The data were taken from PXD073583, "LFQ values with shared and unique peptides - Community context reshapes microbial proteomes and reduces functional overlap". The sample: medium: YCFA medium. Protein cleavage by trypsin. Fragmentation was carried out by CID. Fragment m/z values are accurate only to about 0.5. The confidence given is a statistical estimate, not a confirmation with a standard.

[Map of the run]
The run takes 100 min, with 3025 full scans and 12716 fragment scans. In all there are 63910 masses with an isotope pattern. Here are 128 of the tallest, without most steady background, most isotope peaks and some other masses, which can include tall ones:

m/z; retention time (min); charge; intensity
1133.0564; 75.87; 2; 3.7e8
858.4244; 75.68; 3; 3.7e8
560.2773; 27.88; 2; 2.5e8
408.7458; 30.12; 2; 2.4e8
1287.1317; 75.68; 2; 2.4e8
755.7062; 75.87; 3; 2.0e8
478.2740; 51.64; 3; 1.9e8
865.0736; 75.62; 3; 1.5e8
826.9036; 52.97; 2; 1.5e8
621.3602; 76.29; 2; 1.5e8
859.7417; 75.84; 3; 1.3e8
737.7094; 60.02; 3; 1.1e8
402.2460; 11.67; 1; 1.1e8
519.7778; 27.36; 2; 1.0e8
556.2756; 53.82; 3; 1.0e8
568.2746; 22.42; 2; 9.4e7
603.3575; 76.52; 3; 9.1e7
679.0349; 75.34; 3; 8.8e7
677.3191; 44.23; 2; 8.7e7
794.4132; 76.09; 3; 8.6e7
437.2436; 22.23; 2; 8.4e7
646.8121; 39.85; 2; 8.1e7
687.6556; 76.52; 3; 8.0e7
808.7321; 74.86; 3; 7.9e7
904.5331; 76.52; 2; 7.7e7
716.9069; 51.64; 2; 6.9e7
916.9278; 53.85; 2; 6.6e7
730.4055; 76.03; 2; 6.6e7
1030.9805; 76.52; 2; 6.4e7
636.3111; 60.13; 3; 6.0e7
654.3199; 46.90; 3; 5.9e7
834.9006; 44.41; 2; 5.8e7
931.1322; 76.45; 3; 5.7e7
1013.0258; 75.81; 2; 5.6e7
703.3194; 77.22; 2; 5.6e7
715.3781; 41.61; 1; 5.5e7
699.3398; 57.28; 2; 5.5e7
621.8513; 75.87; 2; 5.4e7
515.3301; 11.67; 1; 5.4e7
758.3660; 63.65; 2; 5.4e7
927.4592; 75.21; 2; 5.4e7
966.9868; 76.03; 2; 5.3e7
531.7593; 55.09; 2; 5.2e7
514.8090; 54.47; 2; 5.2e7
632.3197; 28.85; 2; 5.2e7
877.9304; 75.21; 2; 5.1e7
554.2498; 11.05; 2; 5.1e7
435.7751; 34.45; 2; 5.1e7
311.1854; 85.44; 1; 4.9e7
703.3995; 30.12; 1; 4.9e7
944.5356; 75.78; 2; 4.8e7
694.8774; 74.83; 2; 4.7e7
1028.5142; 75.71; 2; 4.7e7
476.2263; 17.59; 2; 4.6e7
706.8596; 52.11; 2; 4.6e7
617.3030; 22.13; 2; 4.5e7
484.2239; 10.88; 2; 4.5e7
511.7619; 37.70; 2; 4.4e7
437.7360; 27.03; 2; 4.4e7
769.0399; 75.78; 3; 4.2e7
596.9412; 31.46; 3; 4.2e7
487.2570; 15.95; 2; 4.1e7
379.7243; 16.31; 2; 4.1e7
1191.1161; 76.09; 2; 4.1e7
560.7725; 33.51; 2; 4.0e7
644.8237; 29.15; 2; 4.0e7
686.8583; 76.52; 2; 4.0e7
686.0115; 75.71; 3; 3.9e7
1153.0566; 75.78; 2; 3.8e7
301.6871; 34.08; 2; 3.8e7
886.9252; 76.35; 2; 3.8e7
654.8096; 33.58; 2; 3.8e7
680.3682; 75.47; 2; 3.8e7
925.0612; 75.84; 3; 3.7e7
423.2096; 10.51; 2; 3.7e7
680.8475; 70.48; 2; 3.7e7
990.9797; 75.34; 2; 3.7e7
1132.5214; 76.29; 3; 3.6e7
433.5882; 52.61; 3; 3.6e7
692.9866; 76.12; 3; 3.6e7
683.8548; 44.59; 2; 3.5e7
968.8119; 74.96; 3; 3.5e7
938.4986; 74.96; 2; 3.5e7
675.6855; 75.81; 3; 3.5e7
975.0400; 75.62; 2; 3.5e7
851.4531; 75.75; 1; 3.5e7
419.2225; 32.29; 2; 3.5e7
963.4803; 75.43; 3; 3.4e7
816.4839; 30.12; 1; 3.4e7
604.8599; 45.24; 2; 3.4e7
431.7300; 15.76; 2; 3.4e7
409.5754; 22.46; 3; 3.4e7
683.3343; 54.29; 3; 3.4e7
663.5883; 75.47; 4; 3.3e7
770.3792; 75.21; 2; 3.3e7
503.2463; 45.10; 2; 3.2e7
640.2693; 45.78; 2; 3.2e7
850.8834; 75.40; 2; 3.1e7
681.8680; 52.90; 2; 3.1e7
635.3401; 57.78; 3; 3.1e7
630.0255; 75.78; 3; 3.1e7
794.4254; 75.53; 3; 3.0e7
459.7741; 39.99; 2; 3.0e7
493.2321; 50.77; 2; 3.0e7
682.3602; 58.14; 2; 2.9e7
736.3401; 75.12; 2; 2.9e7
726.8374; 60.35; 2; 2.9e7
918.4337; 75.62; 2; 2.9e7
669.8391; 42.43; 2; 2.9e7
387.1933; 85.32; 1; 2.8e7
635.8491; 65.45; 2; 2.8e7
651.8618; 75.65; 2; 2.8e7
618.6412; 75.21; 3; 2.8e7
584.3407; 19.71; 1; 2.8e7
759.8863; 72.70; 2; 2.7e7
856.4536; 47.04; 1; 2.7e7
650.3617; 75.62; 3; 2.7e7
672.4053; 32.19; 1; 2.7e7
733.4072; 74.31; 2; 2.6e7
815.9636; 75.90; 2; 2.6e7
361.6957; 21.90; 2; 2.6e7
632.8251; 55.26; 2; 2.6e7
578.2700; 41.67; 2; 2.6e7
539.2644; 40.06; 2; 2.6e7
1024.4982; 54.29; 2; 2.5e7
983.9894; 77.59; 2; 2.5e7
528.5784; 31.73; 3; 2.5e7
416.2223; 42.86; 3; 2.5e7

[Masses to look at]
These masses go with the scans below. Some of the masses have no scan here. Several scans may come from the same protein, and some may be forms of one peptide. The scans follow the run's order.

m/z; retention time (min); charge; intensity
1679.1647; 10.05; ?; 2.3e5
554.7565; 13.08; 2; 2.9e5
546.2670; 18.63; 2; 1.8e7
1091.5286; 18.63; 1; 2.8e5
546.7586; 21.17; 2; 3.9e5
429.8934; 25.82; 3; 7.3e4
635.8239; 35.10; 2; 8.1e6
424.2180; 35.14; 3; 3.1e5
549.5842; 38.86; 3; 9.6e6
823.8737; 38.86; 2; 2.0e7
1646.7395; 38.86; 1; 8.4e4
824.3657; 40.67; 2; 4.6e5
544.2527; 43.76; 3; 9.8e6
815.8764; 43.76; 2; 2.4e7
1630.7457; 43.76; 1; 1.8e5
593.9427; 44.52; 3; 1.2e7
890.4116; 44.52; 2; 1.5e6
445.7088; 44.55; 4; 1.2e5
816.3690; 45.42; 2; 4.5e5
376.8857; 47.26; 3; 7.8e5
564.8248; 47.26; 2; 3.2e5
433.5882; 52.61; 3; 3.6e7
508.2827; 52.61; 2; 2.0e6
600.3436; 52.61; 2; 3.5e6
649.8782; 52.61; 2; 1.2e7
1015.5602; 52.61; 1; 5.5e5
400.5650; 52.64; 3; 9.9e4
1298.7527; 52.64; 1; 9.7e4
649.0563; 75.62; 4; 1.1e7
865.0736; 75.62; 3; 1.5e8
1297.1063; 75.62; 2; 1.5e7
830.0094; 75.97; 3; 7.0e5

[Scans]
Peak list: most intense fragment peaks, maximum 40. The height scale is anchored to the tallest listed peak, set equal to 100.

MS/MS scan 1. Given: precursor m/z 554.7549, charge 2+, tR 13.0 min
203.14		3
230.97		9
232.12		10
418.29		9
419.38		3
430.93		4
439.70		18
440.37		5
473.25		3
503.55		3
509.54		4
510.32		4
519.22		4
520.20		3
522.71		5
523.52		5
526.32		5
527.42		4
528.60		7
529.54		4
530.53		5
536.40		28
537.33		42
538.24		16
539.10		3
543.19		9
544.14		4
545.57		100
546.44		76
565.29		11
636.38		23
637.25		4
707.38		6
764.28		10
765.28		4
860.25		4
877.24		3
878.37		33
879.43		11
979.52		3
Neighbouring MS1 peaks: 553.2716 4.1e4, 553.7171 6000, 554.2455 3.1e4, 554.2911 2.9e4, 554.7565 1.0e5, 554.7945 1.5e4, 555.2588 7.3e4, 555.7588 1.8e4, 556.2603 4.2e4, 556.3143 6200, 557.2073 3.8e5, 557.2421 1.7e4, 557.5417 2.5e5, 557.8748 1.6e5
Assignments: 232.12 -> y(2); 418.29 -> y(4); 565.29 -> y(5); 636.38 -> y(6); 707.38 -> y(7); 764.28 -> y(8); 878.37 -> y(9); 439.70 -> y(9)^2; 230.97 -> b(2); 473.25 -> b(5); 877.24 -> b(9); 526.32 -> b(6)-H2O; 860.25 -> b(9)-NH3; 203.14 -> a(2); 545.57 -> parent-H2O^2; 419.38 -> y(4) iso1; 637.25 -> y(6) iso1; 765.28 -> y(8) iso1; 879.43 -> y(9) iso1
Sequences that fit:
1) TQ[Deamidated]NGAAM[Oxidation]SVGR (95%)
Protein: Formate acetyltransferase (SAMN02745229_02783, A0A1M5ZWD1, Butyrivibrio fibrisolvens)

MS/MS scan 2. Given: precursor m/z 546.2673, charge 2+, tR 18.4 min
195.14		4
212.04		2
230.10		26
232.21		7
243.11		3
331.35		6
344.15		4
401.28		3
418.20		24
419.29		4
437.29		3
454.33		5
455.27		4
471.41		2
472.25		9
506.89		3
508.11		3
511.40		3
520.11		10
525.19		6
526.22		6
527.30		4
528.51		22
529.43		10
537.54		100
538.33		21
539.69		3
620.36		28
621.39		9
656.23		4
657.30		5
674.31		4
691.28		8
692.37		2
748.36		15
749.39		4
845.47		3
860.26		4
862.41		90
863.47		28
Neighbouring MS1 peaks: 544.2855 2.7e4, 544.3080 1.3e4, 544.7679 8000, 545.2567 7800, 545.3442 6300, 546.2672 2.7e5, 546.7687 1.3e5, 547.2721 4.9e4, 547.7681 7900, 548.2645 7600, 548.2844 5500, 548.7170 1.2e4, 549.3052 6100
Relative to scan 1, the neutral mass is about 16.98 Da lighter. Recurring here: scan 1's y(2) and y(4). Moved by the same mass: that scan's b(9) to 860.26.
Assignments: 232.21 -> y(2); 331.35 -> y(3); 418.20 -> y(4); 620.36 -> y(6); 691.28 -> y(7); 748.36 -> y(8); 862.41 -> y(9); 230.10 -> b(2); 344.15 -> b(3); 472.25 -> b(5); 860.26 -> b(9); 845.47 -> y(9)-NH3; 212.04 -> b(2)-H2O; 454.33 -> b(5)-H2O; 525.19 -> b(6)-H2O; 526.22 -> b(6)-NH3; 656.23 -> b(7)-H2O; 657.30 -> b(7)-NH3; 537.54 -> parent-H2O^2; 419.29 -> y(4) iso1; 621.39 -> y(6) iso1; 692.37 -> y(7) iso1; 749.39 -> y(8) iso1; 863.47 -> y(9) iso1
Sequences that fit:
1) TQNGAAMSVGR (99%)
Protein: Formate acetyltransferase (SAMN02745229_02783, A0A1M5ZWD1, Butyrivibrio fibrisolvens)

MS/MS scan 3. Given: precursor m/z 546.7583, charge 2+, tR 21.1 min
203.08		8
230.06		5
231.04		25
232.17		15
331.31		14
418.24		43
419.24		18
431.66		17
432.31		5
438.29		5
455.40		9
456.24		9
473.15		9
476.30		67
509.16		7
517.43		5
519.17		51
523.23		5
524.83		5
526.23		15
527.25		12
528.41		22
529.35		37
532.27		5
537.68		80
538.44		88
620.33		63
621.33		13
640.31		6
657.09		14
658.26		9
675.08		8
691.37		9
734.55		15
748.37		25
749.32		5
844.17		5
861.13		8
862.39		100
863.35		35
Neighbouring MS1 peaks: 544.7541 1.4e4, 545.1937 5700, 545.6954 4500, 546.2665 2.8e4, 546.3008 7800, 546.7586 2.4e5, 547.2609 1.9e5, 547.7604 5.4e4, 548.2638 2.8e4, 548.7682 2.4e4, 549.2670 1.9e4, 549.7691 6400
Compared with scan 2, the neutral mass is about 0.98 Da heavier. The peaks in common include scan 2's b(2), y(2), y(3), y(4), y(6), y(7) and y(8).
Assignments: 232.17 -> y(2); 331.31 -> y(3); 418.24 -> y(4); 620.33 -> y(6); 691.37 -> y(7); 748.37 -> y(8); 432.31 -> y(9)^2; 230.06 -> b(2); 473.15 -> b(5); 532.27 -> y(5)-NH3; 526.23 -> b(6)-H2O; 537.68 -> parent-H2O^2; 621.33 -> y(6) iso1; 749.32 -> y(8) iso1
Sequences that fit:
1) TQN[Deamidated]GAAMSVGR (55%)
2) TQ[Deamidated]NGAAMSVGR (45%)
The site of the modification is ambiguous.
Protein: Formate acetyltransferase (SAMN02745229_02783, A0A1M5ZWD1, Butyrivibrio fibrisolvens)

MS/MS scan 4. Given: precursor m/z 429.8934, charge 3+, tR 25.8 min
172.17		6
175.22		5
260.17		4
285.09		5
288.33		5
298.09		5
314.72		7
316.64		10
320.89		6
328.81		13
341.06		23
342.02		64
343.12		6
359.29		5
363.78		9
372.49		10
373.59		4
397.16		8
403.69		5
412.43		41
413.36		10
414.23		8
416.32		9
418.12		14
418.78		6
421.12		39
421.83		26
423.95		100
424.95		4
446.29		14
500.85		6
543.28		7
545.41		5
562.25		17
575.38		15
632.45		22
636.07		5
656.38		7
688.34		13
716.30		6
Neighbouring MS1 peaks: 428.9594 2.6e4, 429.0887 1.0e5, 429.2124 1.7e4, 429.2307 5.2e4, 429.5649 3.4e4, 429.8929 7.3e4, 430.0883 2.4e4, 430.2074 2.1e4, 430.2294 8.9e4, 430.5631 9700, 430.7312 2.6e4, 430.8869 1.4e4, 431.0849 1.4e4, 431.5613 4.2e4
Assignments: 175.22 -> y(1); 288.33 -> y(2); 416.32 -> y(3); 545.41 -> y(4); 632.45 -> y(5); 316.64 -> y(5)^2; 285.09 -> b(2); 543.28 -> b(4); 656.38 -> b(5); 328.81 -> b(5)^2; 372.49 -> b(6)^2; 500.85 -> b(8)^2; 397.16 -> b(3)-NH3; 423.95 -> parent-H2O^3
Sequences that fit:
1) QREEISEQIR (99%)
Protein: Formate acetyltransferase (SAMN02745229_02783, A0A1M5ZWD1, Butyrivibrio fibrisolvens)

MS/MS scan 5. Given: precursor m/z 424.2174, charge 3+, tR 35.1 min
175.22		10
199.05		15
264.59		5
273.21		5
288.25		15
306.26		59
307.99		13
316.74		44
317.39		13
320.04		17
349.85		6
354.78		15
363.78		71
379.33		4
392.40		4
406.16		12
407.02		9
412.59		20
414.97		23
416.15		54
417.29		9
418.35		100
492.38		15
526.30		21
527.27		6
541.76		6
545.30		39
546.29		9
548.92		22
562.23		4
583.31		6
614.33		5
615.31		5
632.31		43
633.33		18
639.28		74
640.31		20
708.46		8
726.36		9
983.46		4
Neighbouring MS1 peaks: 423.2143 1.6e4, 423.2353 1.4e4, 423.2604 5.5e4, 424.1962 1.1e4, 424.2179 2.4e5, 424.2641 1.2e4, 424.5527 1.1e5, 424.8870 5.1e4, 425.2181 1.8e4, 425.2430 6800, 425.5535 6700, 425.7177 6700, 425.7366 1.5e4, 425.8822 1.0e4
Relative to scan 4, this peptide measures about 17.03 Da lighter. Shared peaks include that scan's y(1), y(2), y(3), y(4), y(5) and y(5)^2. Shifted by that mass, divided by the ion's charge: scan 4's b(4) to 526.30, b(5) to 639.28, b(5)^2 to 320.04, b(6)^2 to 363.78, b(8)^2 to 492.38.
Assignments: 175.22 -> y(1); 288.25 -> y(2); 416.15 -> y(3); 545.30 -> y(4); 273.21 -> y(4)^2; 632.31 -> y(5); 316.74 -> y(5)^2; 199.05 -> b(3)^2; 526.30 -> b(4); 639.28 -> b(5); 320.04 -> b(5)^2; 726.36 -> b(6); 363.78 -> b(6)^2; 983.46 -> b(8); 492.38 -> b(8)^2; 548.92 -> b(9)^2; 614.33 -> y(5)-H2O; 379.33 -> b(3)-H2O; 708.46 -> b(6)-H2O; 354.78 -> b(6)-H2O^2; 418.35 -> parent-H2O^3; 417.29 -> y(3) iso1; 546.29 -> y(4) iso1; 633.33 -> y(5) iso1; 640.31 -> b(5) iso1
Sequences that fit:
1) [Gln->pyro-Glu]-QREEISEQIR (99%)
Protein: Formate acetyltransferase (SAMN02745229_02783, A0A1M5ZWD1, Butyrivibrio fibrisolvens)

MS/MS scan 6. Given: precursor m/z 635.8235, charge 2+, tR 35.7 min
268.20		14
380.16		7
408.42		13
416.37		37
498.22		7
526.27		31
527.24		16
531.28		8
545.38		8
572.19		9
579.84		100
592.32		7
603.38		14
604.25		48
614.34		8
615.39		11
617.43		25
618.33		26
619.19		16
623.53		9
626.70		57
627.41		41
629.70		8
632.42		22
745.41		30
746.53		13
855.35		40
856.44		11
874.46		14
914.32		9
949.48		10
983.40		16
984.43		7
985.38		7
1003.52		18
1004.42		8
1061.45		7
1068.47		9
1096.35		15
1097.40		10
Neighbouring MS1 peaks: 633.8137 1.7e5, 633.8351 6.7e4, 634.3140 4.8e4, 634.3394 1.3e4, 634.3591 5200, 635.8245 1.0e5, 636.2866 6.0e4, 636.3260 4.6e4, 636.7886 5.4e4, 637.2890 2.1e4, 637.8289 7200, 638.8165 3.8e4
Same neutral mass as scan 5, in a different charge state. The peaks in common include that scan's b(4), b(8), y(3), y(4) and y(5).
Assignments: 416.37 -> y(3); 545.38 -> y(4); 632.42 -> y(5); 745.41 -> y(6); 874.46 -> y(7); 1003.52 -> y(8); 268.20 -> b(2); 526.27 -> b(4); 855.35 -> b(7); 983.40 -> b(8); 614.34 -> y(5)-H2O; 615.39 -> y(5)-NH3; 985.38 -> y(8)-H2O; 380.16 -> b(3)-NH3; 498.22 -> a(4); 626.70 -> parent-H2O^2; 746.53 -> y(6) iso1; 984.43 -> b(8) iso1; 1004.42 -> y(8) iso1
Sequences that fit:
1) [Gln->pyro-Glu]-QREEISEQIR (99%)
Protein: Formate acetyltransferase (SAMN02745229_02783, A0A1M5ZWD1, Butyrivibrio fibrisolvens)

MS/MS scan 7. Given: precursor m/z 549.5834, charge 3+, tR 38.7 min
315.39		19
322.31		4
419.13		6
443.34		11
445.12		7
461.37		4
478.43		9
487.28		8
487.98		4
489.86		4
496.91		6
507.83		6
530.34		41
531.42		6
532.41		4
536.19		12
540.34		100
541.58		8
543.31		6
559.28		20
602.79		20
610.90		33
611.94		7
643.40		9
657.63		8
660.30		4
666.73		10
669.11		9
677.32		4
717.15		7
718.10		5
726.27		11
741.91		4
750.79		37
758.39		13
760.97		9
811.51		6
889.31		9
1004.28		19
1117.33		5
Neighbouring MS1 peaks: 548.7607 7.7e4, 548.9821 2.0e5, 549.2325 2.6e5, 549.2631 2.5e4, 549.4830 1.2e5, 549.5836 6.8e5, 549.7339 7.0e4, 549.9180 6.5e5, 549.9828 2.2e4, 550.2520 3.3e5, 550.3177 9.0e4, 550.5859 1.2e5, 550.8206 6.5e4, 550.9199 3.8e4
Assignments: 315.39 -> y(3); 443.34 -> y(4); 530.34 -> y(5); 643.40 -> y(6); 322.31 -> y(6)^2; 758.39 -> y(7); 461.37 -> y(8)^2; 489.86 -> y(9)^2; 419.13 -> b(4); 669.11 -> b(6); 726.27 -> b(7); 889.31 -> b(8); 445.12 -> b(8)^2; 1004.28 -> b(9); 1117.33 -> b(10); 559.28 -> b(10)^2; 602.79 -> b(11)^2; 666.73 -> b(12)^2; 750.79 -> b(14)^2; 657.63 -> b(12)-H2O^2; 741.91 -> b(14)-H2O^2; 531.42 -> y(5) iso1
Sequences that fit:
1) AM[Oxidation]AESYGYDISQPAK (99%)
Protein: Formate acetyltransferase (SAMN02745229_02783, A0A1M5ZWD1, Butyrivibrio fibrisolvens)

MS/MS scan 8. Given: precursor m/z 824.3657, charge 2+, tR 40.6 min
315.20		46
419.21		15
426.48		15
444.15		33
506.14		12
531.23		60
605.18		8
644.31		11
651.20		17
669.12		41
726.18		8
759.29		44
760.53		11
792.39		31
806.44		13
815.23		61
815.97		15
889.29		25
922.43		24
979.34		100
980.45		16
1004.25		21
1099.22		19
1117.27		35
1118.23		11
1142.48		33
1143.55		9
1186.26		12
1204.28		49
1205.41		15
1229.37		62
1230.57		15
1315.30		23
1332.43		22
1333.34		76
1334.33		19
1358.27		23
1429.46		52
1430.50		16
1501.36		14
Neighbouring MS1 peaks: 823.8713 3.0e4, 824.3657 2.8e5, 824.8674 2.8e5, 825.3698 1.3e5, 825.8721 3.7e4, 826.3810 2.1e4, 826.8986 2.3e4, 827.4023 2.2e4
Compared with scan 7, the neutral mass is about 0.99 Da heavier. Shared peaks include that scan's b(4), b(6), b(7), b(8), b(9), b(10) and y(3).
Assignments: 315.20 -> y(3); 444.15 -> y(4); 531.23 -> y(5); 644.31 -> y(6); 759.29 -> y(7); 922.43 -> y(8); 979.34 -> y(9); 1142.48 -> y(10); 1229.37 -> y(11); 1358.27 -> y(12); 1429.46 -> y(13); 419.21 -> b(4); 506.14 -> b(5); 669.12 -> b(6); 726.18 -> b(7); 889.29 -> b(8); 1004.25 -> b(9); 1117.27 -> b(10); 1204.28 -> b(11); 1333.34 -> b(12); 1501.36 -> b(14); 651.20 -> b(6)-H2O; 1099.22 -> b(10)-H2O; 1186.26 -> b(11)-H2O; 1315.30 -> b(12)-H2O; 815.23 -> parent-H2O^2; 980.45 -> y(9) iso1; 1118.23 -> b(10) iso1; 1143.55 -> y(10) iso1; 1205.41 -> b(11) iso1; 1334.33 -> b(12) iso1
Sequences that fit:
1) AM[Oxidation]AESYGYDISQ[Deamidated]PAK (98%)
Protein: Formate acetyltransferase (SAMN02745229_02783, A0A1M5ZWD1, Butyrivibrio fibrisolvens)

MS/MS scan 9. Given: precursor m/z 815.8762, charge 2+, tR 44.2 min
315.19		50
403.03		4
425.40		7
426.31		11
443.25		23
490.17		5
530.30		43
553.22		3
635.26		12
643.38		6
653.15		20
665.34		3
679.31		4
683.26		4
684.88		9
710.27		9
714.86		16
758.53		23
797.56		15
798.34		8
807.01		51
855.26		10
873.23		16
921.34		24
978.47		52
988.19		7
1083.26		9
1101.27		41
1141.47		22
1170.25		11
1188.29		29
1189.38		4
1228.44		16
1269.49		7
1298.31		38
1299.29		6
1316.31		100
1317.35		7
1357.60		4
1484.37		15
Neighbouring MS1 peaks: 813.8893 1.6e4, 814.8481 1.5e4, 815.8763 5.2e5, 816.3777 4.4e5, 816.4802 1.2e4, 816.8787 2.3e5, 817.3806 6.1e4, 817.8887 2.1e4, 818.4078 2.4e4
Compared with scan 7, this peptide measures about 15.99 Da lighter. Recurring here: that scan's y(3), y(4), y(5), y(6) and y(7). Shifted by that mass: scan 7's b(4) to 403.03, b(6) to 653.15, b(7) to 710.27, b(8) to 873.23, b(9) to 988.19.
Assignments: 315.19 -> y(3); 443.25 -> y(4); 530.30 -> y(5); 643.38 -> y(6); 758.53 -> y(7); 921.34 -> y(8); 978.47 -> y(9); 1141.47 -> y(10); 1228.44 -> y(11); 1357.60 -> y(12); 679.31 -> y(12)^2; 714.86 -> y(13)^2; 403.03 -> b(4); 490.17 -> b(5); 653.15 -> b(6); 710.27 -> b(7); 873.23 -> b(8); 988.19 -> b(9); 1101.27 -> b(10); 1188.29 -> b(11); 1316.31 -> b(12); 1484.37 -> b(14); 635.26 -> b(6)-H2O; 855.26 -> b(8)-H2O; 1083.26 -> b(10)-H2O; 1170.25 -> b(11)-H2O; 1298.31 -> b(12)-H2O; 807.01 -> parent-H2O^2; 1189.38 -> b(11) iso1; 1317.35 -> b(12) iso1
Sequences that fit:
1) AMAESYGYDISQPAK (99%)
Protein: Formate acetyltransferase (SAMN02745229_02783, A0A1M5ZWD1, Butyrivibrio fibrisolvens)

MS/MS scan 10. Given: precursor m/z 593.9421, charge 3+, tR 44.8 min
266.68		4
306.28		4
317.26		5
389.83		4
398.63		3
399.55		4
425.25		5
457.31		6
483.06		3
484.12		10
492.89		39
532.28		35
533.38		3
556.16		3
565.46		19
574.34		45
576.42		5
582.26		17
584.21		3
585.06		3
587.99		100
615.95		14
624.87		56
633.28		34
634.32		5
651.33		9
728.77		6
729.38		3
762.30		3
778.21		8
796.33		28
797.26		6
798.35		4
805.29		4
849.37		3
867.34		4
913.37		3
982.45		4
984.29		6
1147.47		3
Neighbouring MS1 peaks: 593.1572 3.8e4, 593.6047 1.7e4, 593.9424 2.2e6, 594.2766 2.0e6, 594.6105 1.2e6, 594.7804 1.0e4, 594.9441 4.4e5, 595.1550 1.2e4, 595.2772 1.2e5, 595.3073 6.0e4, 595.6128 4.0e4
Assignments: 306.28 -> y(2); 532.28 -> y(4); 266.68 -> y(4)^2; 633.28 -> y(5); 796.33 -> y(6); 398.63 -> y(6)^2; 867.34 -> y(7); 982.45 -> y(8); 651.33 -> b(6); 913.37 -> b(8); 457.31 -> b(8)^2; 984.29 -> b(9); 492.89 -> b(9)^2; 1147.47 -> b(10); 574.34 -> b(10)^2; 624.87 -> b(11)^2; 849.37 -> y(7)-H2O; 425.25 -> y(7)-H2O^2; 762.30 -> y(13)-H2O^2; 615.95 -> b(11)-H2O^2; 728.77 -> b(13)-H2O^2; 484.12 -> b(9)-H2O^2 or b(9)-NH3^2; 565.46 -> y(9)^2 or b(10)-H2O^2; 587.99 -> parent-H2O^3; 533.38 -> y(4) iso1; 797.26 -> y(6) iso1
Sequences that fit:
1) THNQAVFDAYTPEMR (99%)
Protein: Formate acetyltransferase (SAMN02745229_02783, A0A1M5ZWD1, Butyrivibrio fibrisolvens)

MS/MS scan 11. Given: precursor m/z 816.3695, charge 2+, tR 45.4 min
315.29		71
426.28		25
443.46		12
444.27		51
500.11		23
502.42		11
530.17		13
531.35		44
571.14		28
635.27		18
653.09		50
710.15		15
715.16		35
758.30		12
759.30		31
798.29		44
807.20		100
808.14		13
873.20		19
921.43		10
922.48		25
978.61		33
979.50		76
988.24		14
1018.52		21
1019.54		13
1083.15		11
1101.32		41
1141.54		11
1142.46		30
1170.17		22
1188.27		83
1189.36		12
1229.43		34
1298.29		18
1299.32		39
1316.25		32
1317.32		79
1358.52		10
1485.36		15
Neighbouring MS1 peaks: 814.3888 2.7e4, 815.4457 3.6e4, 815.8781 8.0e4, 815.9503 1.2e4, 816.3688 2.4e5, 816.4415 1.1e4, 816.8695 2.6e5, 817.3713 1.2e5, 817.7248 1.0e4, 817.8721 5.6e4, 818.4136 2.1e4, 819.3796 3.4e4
Compared with scan 9, this peptide measures about 0.99 Da heavier. The peaks in common include scan 9's b(6), b(7), b(8), b(9), b(10), b(11), y(3) and y(13)^2.
Assignments: 315.29 -> y(3); 444.27 -> y(4); 531.35 -> y(5); 759.30 -> y(7); 922.48 -> y(8); 979.50 -> y(9); 1142.46 -> y(10); 1229.43 -> y(11); 1358.52 -> y(12); 715.16 -> y(13)^2; 653.09 -> b(6); 710.15 -> b(7); 873.20 -> b(8); 988.24 -> b(9); 1101.32 -> b(10); 1188.27 -> b(11); 1317.32 -> b(12); 1485.36 -> b(14); 426.28 -> y(4)-H2O; 635.27 -> b(6)-H2O; 807.20 -> parent-H2O^2; 1189.36 -> b(11) iso1
Sequences that fit:
1) AMAESYGYDISQ[Deamidated]PAK (95%)
Protein: Formate acetyltransferase (SAMN02745229_02783, A0A1M5ZWD1, Butyrivibrio fibrisolvens)

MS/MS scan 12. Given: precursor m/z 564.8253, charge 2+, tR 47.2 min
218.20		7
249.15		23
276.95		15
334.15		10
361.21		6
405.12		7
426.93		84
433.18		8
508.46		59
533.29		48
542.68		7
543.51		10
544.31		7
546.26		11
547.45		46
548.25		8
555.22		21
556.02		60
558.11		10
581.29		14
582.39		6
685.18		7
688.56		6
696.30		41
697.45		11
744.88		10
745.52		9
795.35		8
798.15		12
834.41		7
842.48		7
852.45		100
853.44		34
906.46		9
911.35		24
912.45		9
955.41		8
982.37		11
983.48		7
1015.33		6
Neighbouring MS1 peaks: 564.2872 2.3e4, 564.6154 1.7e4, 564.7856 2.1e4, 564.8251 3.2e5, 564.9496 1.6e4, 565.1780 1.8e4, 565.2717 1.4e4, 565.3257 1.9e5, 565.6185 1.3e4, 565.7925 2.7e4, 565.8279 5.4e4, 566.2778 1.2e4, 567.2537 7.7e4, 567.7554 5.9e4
Assignments: 218.20 -> y(2); 581.29 -> y(5); 696.30 -> y(6); 795.35 -> y(7); 852.45 -> y(8); 426.93 -> y(8)^2; 1015.33 -> y(9); 508.46 -> y(9)^2; 276.95 -> b(2); 334.15 -> b(3); 433.18 -> b(4); 685.18 -> b(6); 798.15 -> b(7); 911.35 -> b(8); 982.37 -> b(9); 834.41 -> y(8)-H2O; 249.15 -> a(2); 405.12 -> a(4); 556.02 -> parent-H2O^2; 582.39 -> y(5) iso1; 697.45 -> y(6) iso1; 853.44 -> y(8) iso1; 912.45 -> b(8) iso1; 983.48 -> b(9) iso1
Sequences that fit:
1) LYGVDHLIAK (99%)
Protein: Formate acetyltransferase (SAMN02745229_02783, A0A1M5ZWD1, Butyrivibrio fibrisolvens)

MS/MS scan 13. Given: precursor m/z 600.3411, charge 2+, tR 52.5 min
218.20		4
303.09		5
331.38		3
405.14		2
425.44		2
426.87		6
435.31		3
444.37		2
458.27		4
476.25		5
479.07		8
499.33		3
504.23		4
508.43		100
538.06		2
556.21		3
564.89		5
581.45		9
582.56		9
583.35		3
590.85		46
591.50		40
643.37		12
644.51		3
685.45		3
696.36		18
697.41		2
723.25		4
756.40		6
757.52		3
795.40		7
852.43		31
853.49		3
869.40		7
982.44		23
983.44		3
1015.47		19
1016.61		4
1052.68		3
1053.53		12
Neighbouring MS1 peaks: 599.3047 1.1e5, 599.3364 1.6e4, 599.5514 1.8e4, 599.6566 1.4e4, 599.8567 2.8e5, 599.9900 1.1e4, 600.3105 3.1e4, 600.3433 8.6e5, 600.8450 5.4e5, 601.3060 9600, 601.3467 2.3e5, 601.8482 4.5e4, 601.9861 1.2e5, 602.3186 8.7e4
Against scan 12, the neutral mass is about 71.03 Da heavier. The peaks in common include scan 12's y(2), y(5), y(6), y(7), y(8), y(8)^2, y(9) and y(9)^2. Moved by the same mass: that scan's b(3) to 405.14 (b(4) here), b(4) to 504.23 (b(5) here), b(6) to 756.40 (b(7) here), b(7) to 869.40 (b(8) here), b(8) to 982.44 (b(9) here).
Assignments: 218.20 -> y(2); 444.37 -> y(4); 581.45 -> y(5); 696.36 -> y(6); 795.40 -> y(7); 852.43 -> y(8); 426.87 -> y(8)^2; 1015.47 -> y(9); 508.43 -> y(9)^2; 564.89 -> y(10)^2; 405.14 -> b(4); 504.23 -> b(5); 756.40 -> b(7); 869.40 -> b(8); 982.44 -> b(9); 1053.53 -> b(10); 476.25 -> a(5); 590.85 -> parent-H2O^2; 697.41 -> y(6) iso1; 757.52 -> b(7) iso1; 853.49 -> y(8) iso1; 983.44 -> b(9) iso1; 1016.61 -> y(9) iso1
Sequences that fit:
1) ALYGVDHLIAK (99%)
Protein: Formate acetyltransferase (SAMN02745229_02783, A0A1M5ZWD1, Butyrivibrio fibrisolvens)

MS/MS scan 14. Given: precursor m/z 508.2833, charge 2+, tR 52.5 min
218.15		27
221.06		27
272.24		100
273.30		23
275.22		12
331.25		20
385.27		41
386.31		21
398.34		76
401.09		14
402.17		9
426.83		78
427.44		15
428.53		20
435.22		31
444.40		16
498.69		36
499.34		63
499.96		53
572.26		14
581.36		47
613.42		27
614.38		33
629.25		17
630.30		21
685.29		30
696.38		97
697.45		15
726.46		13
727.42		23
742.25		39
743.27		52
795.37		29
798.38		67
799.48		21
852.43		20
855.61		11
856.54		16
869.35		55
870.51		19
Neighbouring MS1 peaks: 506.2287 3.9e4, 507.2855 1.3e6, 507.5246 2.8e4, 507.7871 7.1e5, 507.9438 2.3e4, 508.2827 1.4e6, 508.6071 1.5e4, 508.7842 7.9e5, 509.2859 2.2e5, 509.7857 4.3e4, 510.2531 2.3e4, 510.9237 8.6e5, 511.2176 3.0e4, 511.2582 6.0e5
Compared with scan 12, this peptide measures about 113.08 Da lighter. Recurring here: scan 12's y(2), y(5), y(6), y(7), y(8) and y(8)^2. Shifted by that mass: that scan's b(3) to 221.06 (b(2) here), b(6) to 572.26 (b(5) here), b(7) to 685.29 (b(6) here), b(8) to 798.38 (b(7) here), b(9) to 869.35 (b(8) here).
Assignments: 218.15 -> y(2); 331.25 -> y(3); 444.40 -> y(4); 581.36 -> y(5); 696.38 -> y(6); 795.37 -> y(7); 398.34 -> y(7)^2; 852.43 -> y(8); 426.83 -> y(8)^2; 221.06 -> b(2); 572.26 -> b(5); 685.29 -> b(6); 798.38 -> b(7); 869.35 -> b(8); 435.22 -> b(4) or b(8)^2; 499.34 -> parent-H2O^2; 697.45 -> y(6) iso1; 799.48 -> b(7) iso1; 870.51 -> b(8) iso1
Sequences that fit:
1) YGVDHLIAK (99%)
Protein: Formate acetyltransferase (SAMN02745229_02783, A0A1M5ZWD1, Butyrivibrio fibrisolvens)

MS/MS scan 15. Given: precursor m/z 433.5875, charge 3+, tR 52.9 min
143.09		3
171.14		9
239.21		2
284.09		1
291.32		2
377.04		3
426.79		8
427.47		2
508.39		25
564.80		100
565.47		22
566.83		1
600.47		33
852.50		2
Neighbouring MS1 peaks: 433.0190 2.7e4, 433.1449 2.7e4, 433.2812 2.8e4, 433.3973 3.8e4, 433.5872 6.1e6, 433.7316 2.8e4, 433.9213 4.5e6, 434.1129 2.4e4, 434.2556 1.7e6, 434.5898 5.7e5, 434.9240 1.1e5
Relative to scan 13, the neutral mass is about 99.07 Da heavier. The two peak together, so the shorter may have broken off the longer in the ion source. Shared peaks include that scan's y(8), y(8)^2, y(9)^2 and y(10)^2.
Assignments: 291.32 -> y(5)^2; 852.50 -> y(8); 426.79 -> y(8)^2; 508.39 -> y(9)^2; 564.80 -> y(10)^2; 377.04 -> y(10)^3; 600.47 -> y(11)^2; 171.14 -> b(2); 284.09 -> b(3); 143.09 -> a(2)
Sequences that fit:
1) VALYGVDHLIAK (90%)
Protein: Formate acetyltransferase (SAMN02745229_02783, A0A1M5ZWD1, Butyrivibrio fibrisolvens)

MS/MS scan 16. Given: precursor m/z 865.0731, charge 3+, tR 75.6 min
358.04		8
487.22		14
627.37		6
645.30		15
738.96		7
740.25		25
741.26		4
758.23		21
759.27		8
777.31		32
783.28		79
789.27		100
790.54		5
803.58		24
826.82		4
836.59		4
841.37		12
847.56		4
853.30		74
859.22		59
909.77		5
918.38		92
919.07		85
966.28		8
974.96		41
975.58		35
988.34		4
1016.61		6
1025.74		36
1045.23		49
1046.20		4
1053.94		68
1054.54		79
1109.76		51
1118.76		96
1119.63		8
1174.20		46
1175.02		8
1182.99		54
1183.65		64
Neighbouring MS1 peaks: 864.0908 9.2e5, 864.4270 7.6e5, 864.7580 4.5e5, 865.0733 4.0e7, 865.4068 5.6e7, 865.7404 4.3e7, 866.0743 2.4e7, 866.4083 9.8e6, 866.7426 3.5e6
Assignments: 738.96 -> y(12)^2; 803.58 -> y(13)^2; 918.38 -> y(15)^2; 974.96 -> y(16)^2; 1025.74 -> y(17)^2; 1053.94 -> y(18)^2; 1118.76 -> y(19)^2; 1182.99 -> y(20)^2; 789.27 -> y(20)^3; 826.82 -> y(21)^3; 358.04 -> b(3); 487.22 -> b(4); 645.30 -> b(6); 758.23 -> b(7); 988.34 -> b(9); 1016.61 -> y(17)-H2O^2; 627.37 -> b(6)-H2O; 841.37 -> b(8)-H2O; 740.25 -> b(7)-H2O or y(19)-H2O^3; 759.27 -> b(7) iso1
Sequences that fit:
1) DIEEGTLTEEQAQELIDHFTM[Oxidation]K (90%)
Protein: Formate acetyltransferase (SAMN02745229_02783, A0A1M5ZWD1, Butyrivibrio fibrisolvens)

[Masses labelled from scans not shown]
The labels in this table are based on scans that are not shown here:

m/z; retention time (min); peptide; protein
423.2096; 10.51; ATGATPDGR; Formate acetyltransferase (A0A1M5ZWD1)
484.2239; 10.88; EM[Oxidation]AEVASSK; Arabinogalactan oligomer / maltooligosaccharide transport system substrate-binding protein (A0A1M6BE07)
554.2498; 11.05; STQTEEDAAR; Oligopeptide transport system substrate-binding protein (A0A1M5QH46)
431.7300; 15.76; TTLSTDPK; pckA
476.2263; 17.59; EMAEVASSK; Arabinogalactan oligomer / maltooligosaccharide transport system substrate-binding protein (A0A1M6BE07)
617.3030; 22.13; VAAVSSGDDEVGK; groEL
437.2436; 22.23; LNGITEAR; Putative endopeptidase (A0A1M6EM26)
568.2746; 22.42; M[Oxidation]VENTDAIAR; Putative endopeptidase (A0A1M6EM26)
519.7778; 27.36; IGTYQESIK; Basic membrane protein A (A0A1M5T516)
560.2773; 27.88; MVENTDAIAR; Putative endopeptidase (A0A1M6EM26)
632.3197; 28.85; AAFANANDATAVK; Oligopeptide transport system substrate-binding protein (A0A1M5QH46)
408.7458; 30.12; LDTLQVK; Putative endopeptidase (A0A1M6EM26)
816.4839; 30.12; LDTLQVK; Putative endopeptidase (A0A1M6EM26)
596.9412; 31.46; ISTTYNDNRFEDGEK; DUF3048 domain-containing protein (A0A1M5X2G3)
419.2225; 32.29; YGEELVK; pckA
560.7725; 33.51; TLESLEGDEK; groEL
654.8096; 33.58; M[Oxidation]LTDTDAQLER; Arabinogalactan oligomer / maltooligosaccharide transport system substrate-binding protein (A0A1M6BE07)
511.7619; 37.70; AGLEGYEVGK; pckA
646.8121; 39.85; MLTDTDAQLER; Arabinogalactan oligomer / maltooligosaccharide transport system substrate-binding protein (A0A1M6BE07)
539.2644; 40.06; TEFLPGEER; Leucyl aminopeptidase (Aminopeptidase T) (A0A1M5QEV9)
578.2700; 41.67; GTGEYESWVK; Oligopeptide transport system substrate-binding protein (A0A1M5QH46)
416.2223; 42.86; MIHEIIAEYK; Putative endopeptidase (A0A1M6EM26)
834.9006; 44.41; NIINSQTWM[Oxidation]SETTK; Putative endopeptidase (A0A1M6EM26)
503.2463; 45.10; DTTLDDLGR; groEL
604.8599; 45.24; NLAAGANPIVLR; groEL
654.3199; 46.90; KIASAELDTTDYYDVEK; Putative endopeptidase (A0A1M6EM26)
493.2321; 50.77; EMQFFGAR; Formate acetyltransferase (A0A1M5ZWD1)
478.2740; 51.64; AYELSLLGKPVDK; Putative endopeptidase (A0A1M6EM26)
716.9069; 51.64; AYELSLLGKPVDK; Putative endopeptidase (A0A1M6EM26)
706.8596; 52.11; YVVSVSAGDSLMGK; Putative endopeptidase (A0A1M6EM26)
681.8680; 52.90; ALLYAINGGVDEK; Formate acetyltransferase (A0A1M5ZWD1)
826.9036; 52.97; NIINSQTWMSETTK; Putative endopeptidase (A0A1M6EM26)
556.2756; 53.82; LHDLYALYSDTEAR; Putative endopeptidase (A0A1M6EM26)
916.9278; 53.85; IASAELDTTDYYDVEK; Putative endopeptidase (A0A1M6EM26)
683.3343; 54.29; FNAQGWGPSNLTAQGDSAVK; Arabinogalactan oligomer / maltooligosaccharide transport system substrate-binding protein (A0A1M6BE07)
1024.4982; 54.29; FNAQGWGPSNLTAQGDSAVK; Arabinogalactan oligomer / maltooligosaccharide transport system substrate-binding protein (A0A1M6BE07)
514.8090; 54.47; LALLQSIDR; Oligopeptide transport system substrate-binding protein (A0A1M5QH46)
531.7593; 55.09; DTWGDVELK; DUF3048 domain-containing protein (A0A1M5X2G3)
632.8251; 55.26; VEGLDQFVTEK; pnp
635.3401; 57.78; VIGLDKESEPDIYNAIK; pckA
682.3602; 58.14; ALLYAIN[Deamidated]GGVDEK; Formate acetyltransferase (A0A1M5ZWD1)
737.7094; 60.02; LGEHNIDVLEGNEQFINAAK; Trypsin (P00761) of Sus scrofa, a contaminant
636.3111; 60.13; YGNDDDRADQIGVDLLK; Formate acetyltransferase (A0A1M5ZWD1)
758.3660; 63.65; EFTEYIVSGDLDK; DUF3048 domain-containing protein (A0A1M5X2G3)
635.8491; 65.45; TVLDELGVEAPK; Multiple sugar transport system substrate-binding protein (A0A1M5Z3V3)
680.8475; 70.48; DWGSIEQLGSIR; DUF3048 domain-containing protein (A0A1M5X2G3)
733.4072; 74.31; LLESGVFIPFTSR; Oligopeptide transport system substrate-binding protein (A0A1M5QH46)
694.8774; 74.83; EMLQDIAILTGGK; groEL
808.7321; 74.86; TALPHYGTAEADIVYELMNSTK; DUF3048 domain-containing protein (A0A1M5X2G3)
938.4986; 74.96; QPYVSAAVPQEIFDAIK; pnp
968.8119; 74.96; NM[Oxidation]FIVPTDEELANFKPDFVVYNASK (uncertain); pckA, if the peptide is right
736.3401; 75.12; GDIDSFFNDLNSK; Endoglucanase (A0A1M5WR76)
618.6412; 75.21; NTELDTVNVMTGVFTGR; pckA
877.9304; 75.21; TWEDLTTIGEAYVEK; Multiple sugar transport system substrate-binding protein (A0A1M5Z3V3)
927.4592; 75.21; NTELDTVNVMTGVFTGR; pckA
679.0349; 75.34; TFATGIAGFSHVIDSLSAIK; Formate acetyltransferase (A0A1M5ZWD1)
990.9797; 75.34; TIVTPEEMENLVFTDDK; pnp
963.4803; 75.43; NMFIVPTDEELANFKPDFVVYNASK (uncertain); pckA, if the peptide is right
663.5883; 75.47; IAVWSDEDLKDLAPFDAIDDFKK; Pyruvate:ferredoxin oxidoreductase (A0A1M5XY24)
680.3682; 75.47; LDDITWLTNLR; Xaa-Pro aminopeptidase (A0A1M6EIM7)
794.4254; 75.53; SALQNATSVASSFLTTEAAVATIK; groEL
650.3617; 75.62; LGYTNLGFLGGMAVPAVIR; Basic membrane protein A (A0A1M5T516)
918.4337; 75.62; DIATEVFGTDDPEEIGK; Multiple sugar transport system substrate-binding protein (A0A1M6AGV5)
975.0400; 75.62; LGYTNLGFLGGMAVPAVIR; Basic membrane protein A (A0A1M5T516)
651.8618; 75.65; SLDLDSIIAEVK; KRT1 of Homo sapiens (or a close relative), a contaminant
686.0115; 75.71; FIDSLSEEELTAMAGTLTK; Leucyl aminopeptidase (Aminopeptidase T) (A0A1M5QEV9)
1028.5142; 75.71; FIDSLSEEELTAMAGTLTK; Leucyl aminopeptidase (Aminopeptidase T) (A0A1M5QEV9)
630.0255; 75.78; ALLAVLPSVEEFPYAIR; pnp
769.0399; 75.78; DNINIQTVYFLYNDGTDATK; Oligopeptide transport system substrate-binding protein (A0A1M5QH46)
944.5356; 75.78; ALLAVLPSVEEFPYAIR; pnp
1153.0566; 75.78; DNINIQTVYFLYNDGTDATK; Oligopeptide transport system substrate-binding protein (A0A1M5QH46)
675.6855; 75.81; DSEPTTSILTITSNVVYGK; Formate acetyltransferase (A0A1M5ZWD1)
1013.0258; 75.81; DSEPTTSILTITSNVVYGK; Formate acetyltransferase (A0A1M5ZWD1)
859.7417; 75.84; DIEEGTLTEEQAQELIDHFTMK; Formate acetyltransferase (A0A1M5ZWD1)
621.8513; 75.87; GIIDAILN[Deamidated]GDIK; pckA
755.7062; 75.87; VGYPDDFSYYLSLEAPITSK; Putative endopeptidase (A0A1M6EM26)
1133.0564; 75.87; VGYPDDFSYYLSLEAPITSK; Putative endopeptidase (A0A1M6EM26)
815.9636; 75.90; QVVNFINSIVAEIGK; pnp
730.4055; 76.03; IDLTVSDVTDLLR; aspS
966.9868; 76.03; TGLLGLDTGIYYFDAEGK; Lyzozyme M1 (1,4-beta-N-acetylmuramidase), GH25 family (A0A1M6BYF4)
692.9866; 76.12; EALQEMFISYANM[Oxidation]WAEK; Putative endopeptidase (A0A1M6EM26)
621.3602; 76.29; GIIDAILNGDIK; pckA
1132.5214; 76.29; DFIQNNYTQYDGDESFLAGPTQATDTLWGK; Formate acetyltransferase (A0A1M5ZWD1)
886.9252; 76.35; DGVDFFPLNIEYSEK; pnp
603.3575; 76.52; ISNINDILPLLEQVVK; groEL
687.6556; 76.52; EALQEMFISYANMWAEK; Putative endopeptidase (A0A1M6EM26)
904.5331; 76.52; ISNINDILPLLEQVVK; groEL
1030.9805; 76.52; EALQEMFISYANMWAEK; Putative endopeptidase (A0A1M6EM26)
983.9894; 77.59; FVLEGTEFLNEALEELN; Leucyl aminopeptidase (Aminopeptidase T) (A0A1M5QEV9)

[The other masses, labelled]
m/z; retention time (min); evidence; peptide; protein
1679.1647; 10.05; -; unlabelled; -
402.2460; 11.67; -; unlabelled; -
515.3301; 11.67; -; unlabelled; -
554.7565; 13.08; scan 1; TQ[Deamidated]NGAAM[Oxidation]SVGR; Formate acetyltransferase (A0A1M5ZWD1)
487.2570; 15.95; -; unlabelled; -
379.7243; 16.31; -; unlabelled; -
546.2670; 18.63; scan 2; TQNGAAMSVGR; Formate acetyltransferase (A0A1M5ZWD1)
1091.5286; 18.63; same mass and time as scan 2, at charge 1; TQNGAAMSVGR; Formate acetyltransferase (A0A1M5ZWD1)
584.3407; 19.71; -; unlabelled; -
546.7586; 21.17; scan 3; TQN[Deamidated]GAAMSVGR (site uncertain); Formate acetyltransferase (A0A1M5ZWD1)
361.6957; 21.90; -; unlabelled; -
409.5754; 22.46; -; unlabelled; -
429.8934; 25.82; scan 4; QREEISEQIR; Formate acetyltransferase (A0A1M5ZWD1)
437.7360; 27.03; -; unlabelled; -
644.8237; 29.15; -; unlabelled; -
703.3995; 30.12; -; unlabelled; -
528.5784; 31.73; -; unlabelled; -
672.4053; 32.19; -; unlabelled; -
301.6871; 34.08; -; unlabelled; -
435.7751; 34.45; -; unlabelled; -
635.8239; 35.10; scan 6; [Gln->pyro-Glu]-QREEISEQIR; Formate acetyltransferase (A0A1M5ZWD1)
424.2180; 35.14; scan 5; [Gln->pyro-Glu]-QREEISEQIR; Formate acetyltransferase (A0A1M5ZWD1)
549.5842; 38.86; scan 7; AM[Oxidation]AESYGYDISQPAK; Formate acetyltransferase (A0A1M5ZWD1)
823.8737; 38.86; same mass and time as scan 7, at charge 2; AM[Oxidation]AESYGYDISQPAK; Formate acetyltransferase (A0A1M5ZWD1)
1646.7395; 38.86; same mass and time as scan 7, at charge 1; AM[Oxidation]AESYGYDISQPAK; Formate acetyltransferase (A0A1M5ZWD1)
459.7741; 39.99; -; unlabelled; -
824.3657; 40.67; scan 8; AM[Oxidation]AESYGYDISQ[Deamidated]PAK; Formate acetyltransferase (A0A1M5ZWD1)
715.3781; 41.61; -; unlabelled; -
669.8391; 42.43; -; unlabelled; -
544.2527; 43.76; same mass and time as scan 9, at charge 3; AMAESYGYDISQPAK; Formate acetyltransferase (A0A1M5ZWD1)
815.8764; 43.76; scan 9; AMAESYGYDISQPAK; Formate acetyltransferase (A0A1M5ZWD1)
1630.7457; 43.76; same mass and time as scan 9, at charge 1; AMAESYGYDISQPAK; Formate acetyltransferase (A0A1M5ZWD1)
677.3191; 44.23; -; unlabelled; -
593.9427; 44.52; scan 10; THNQAVFDAYTPEMR; Formate acetyltransferase (A0A1M5ZWD1)
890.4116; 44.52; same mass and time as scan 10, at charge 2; THNQAVFDAYTPEMR; Formate acetyltransferase (A0A1M5ZWD1)
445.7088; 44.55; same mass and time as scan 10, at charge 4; THNQAVFDAYTPEMR; Formate acetyltransferase (A0A1M5ZWD1)
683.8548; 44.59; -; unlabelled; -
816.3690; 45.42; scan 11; AMAESYGYDISQ[Deamidated]PAK; Formate acetyltransferase (A0A1M5ZWD1)
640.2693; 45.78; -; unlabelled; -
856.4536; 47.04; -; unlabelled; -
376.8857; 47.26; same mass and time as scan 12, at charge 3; LYGVDHLIAK; Formate acetyltransferase (A0A1M5ZWD1)
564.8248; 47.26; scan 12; LYGVDHLIAK; Formate acetyltransferase (A0A1M5ZWD1)
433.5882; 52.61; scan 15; VALYGVDHLIAK; Formate acetyltransferase (A0A1M5ZWD1)
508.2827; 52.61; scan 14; YGVDHLIAK; Formate acetyltransferase (A0A1M5ZWD1)
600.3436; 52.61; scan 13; ALYGVDHLIAK; Formate acetyltransferase (A0A1M5ZWD1)
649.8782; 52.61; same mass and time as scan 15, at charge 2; VALYGVDHLIAK; Formate acetyltransferase (A0A1M5ZWD1)
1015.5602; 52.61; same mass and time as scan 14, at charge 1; YGVDHLIAK; Formate acetyltransferase (A0A1M5ZWD1)
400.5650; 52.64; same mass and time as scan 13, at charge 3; ALYGVDHLIAK; Formate acetyltransferase (A0A1M5ZWD1)
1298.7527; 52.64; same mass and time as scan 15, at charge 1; VALYGVDHLIAK; Formate acetyltransferase (A0A1M5ZWD1)
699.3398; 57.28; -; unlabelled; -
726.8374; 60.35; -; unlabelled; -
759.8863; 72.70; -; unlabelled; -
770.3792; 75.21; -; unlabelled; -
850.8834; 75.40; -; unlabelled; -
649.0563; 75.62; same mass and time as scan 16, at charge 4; DIEEGTLTEEQAQELIDHFTM[Oxidation]K; Formate acetyltransferase (A0A1M5ZWD1)
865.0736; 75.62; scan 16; DIEEGTLTEEQAQELIDHFTM[Oxidation]K; Formate acetyltransferase (A0A1M5ZWD1)
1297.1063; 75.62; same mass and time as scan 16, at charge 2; DIEEGTLTEEQAQELIDHFTM[Oxidation]K; Formate acetyltransferase (A0A1M5ZWD1)
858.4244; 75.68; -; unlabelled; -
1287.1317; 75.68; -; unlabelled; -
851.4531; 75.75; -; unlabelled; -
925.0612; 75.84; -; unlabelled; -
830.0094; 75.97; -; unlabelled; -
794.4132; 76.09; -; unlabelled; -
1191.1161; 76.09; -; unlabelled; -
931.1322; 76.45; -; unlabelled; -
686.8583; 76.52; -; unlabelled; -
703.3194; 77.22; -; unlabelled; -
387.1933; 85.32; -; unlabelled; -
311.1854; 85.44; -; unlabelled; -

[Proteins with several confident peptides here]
- Scans 1, 2, 3, 4, 5, 6, 7, 8, 9, 10, 11, 12, 13, 14, 15 and 16: 9 peptides of Formate acetyltransferase (SAMN02745229_02783, A0A1M5ZWD1, Butyrivibrio fibrisolvens). These scans cover residues 150-164, 191-202, 222-231, 238-252, 271-281 and 293-314 of its 764 residues.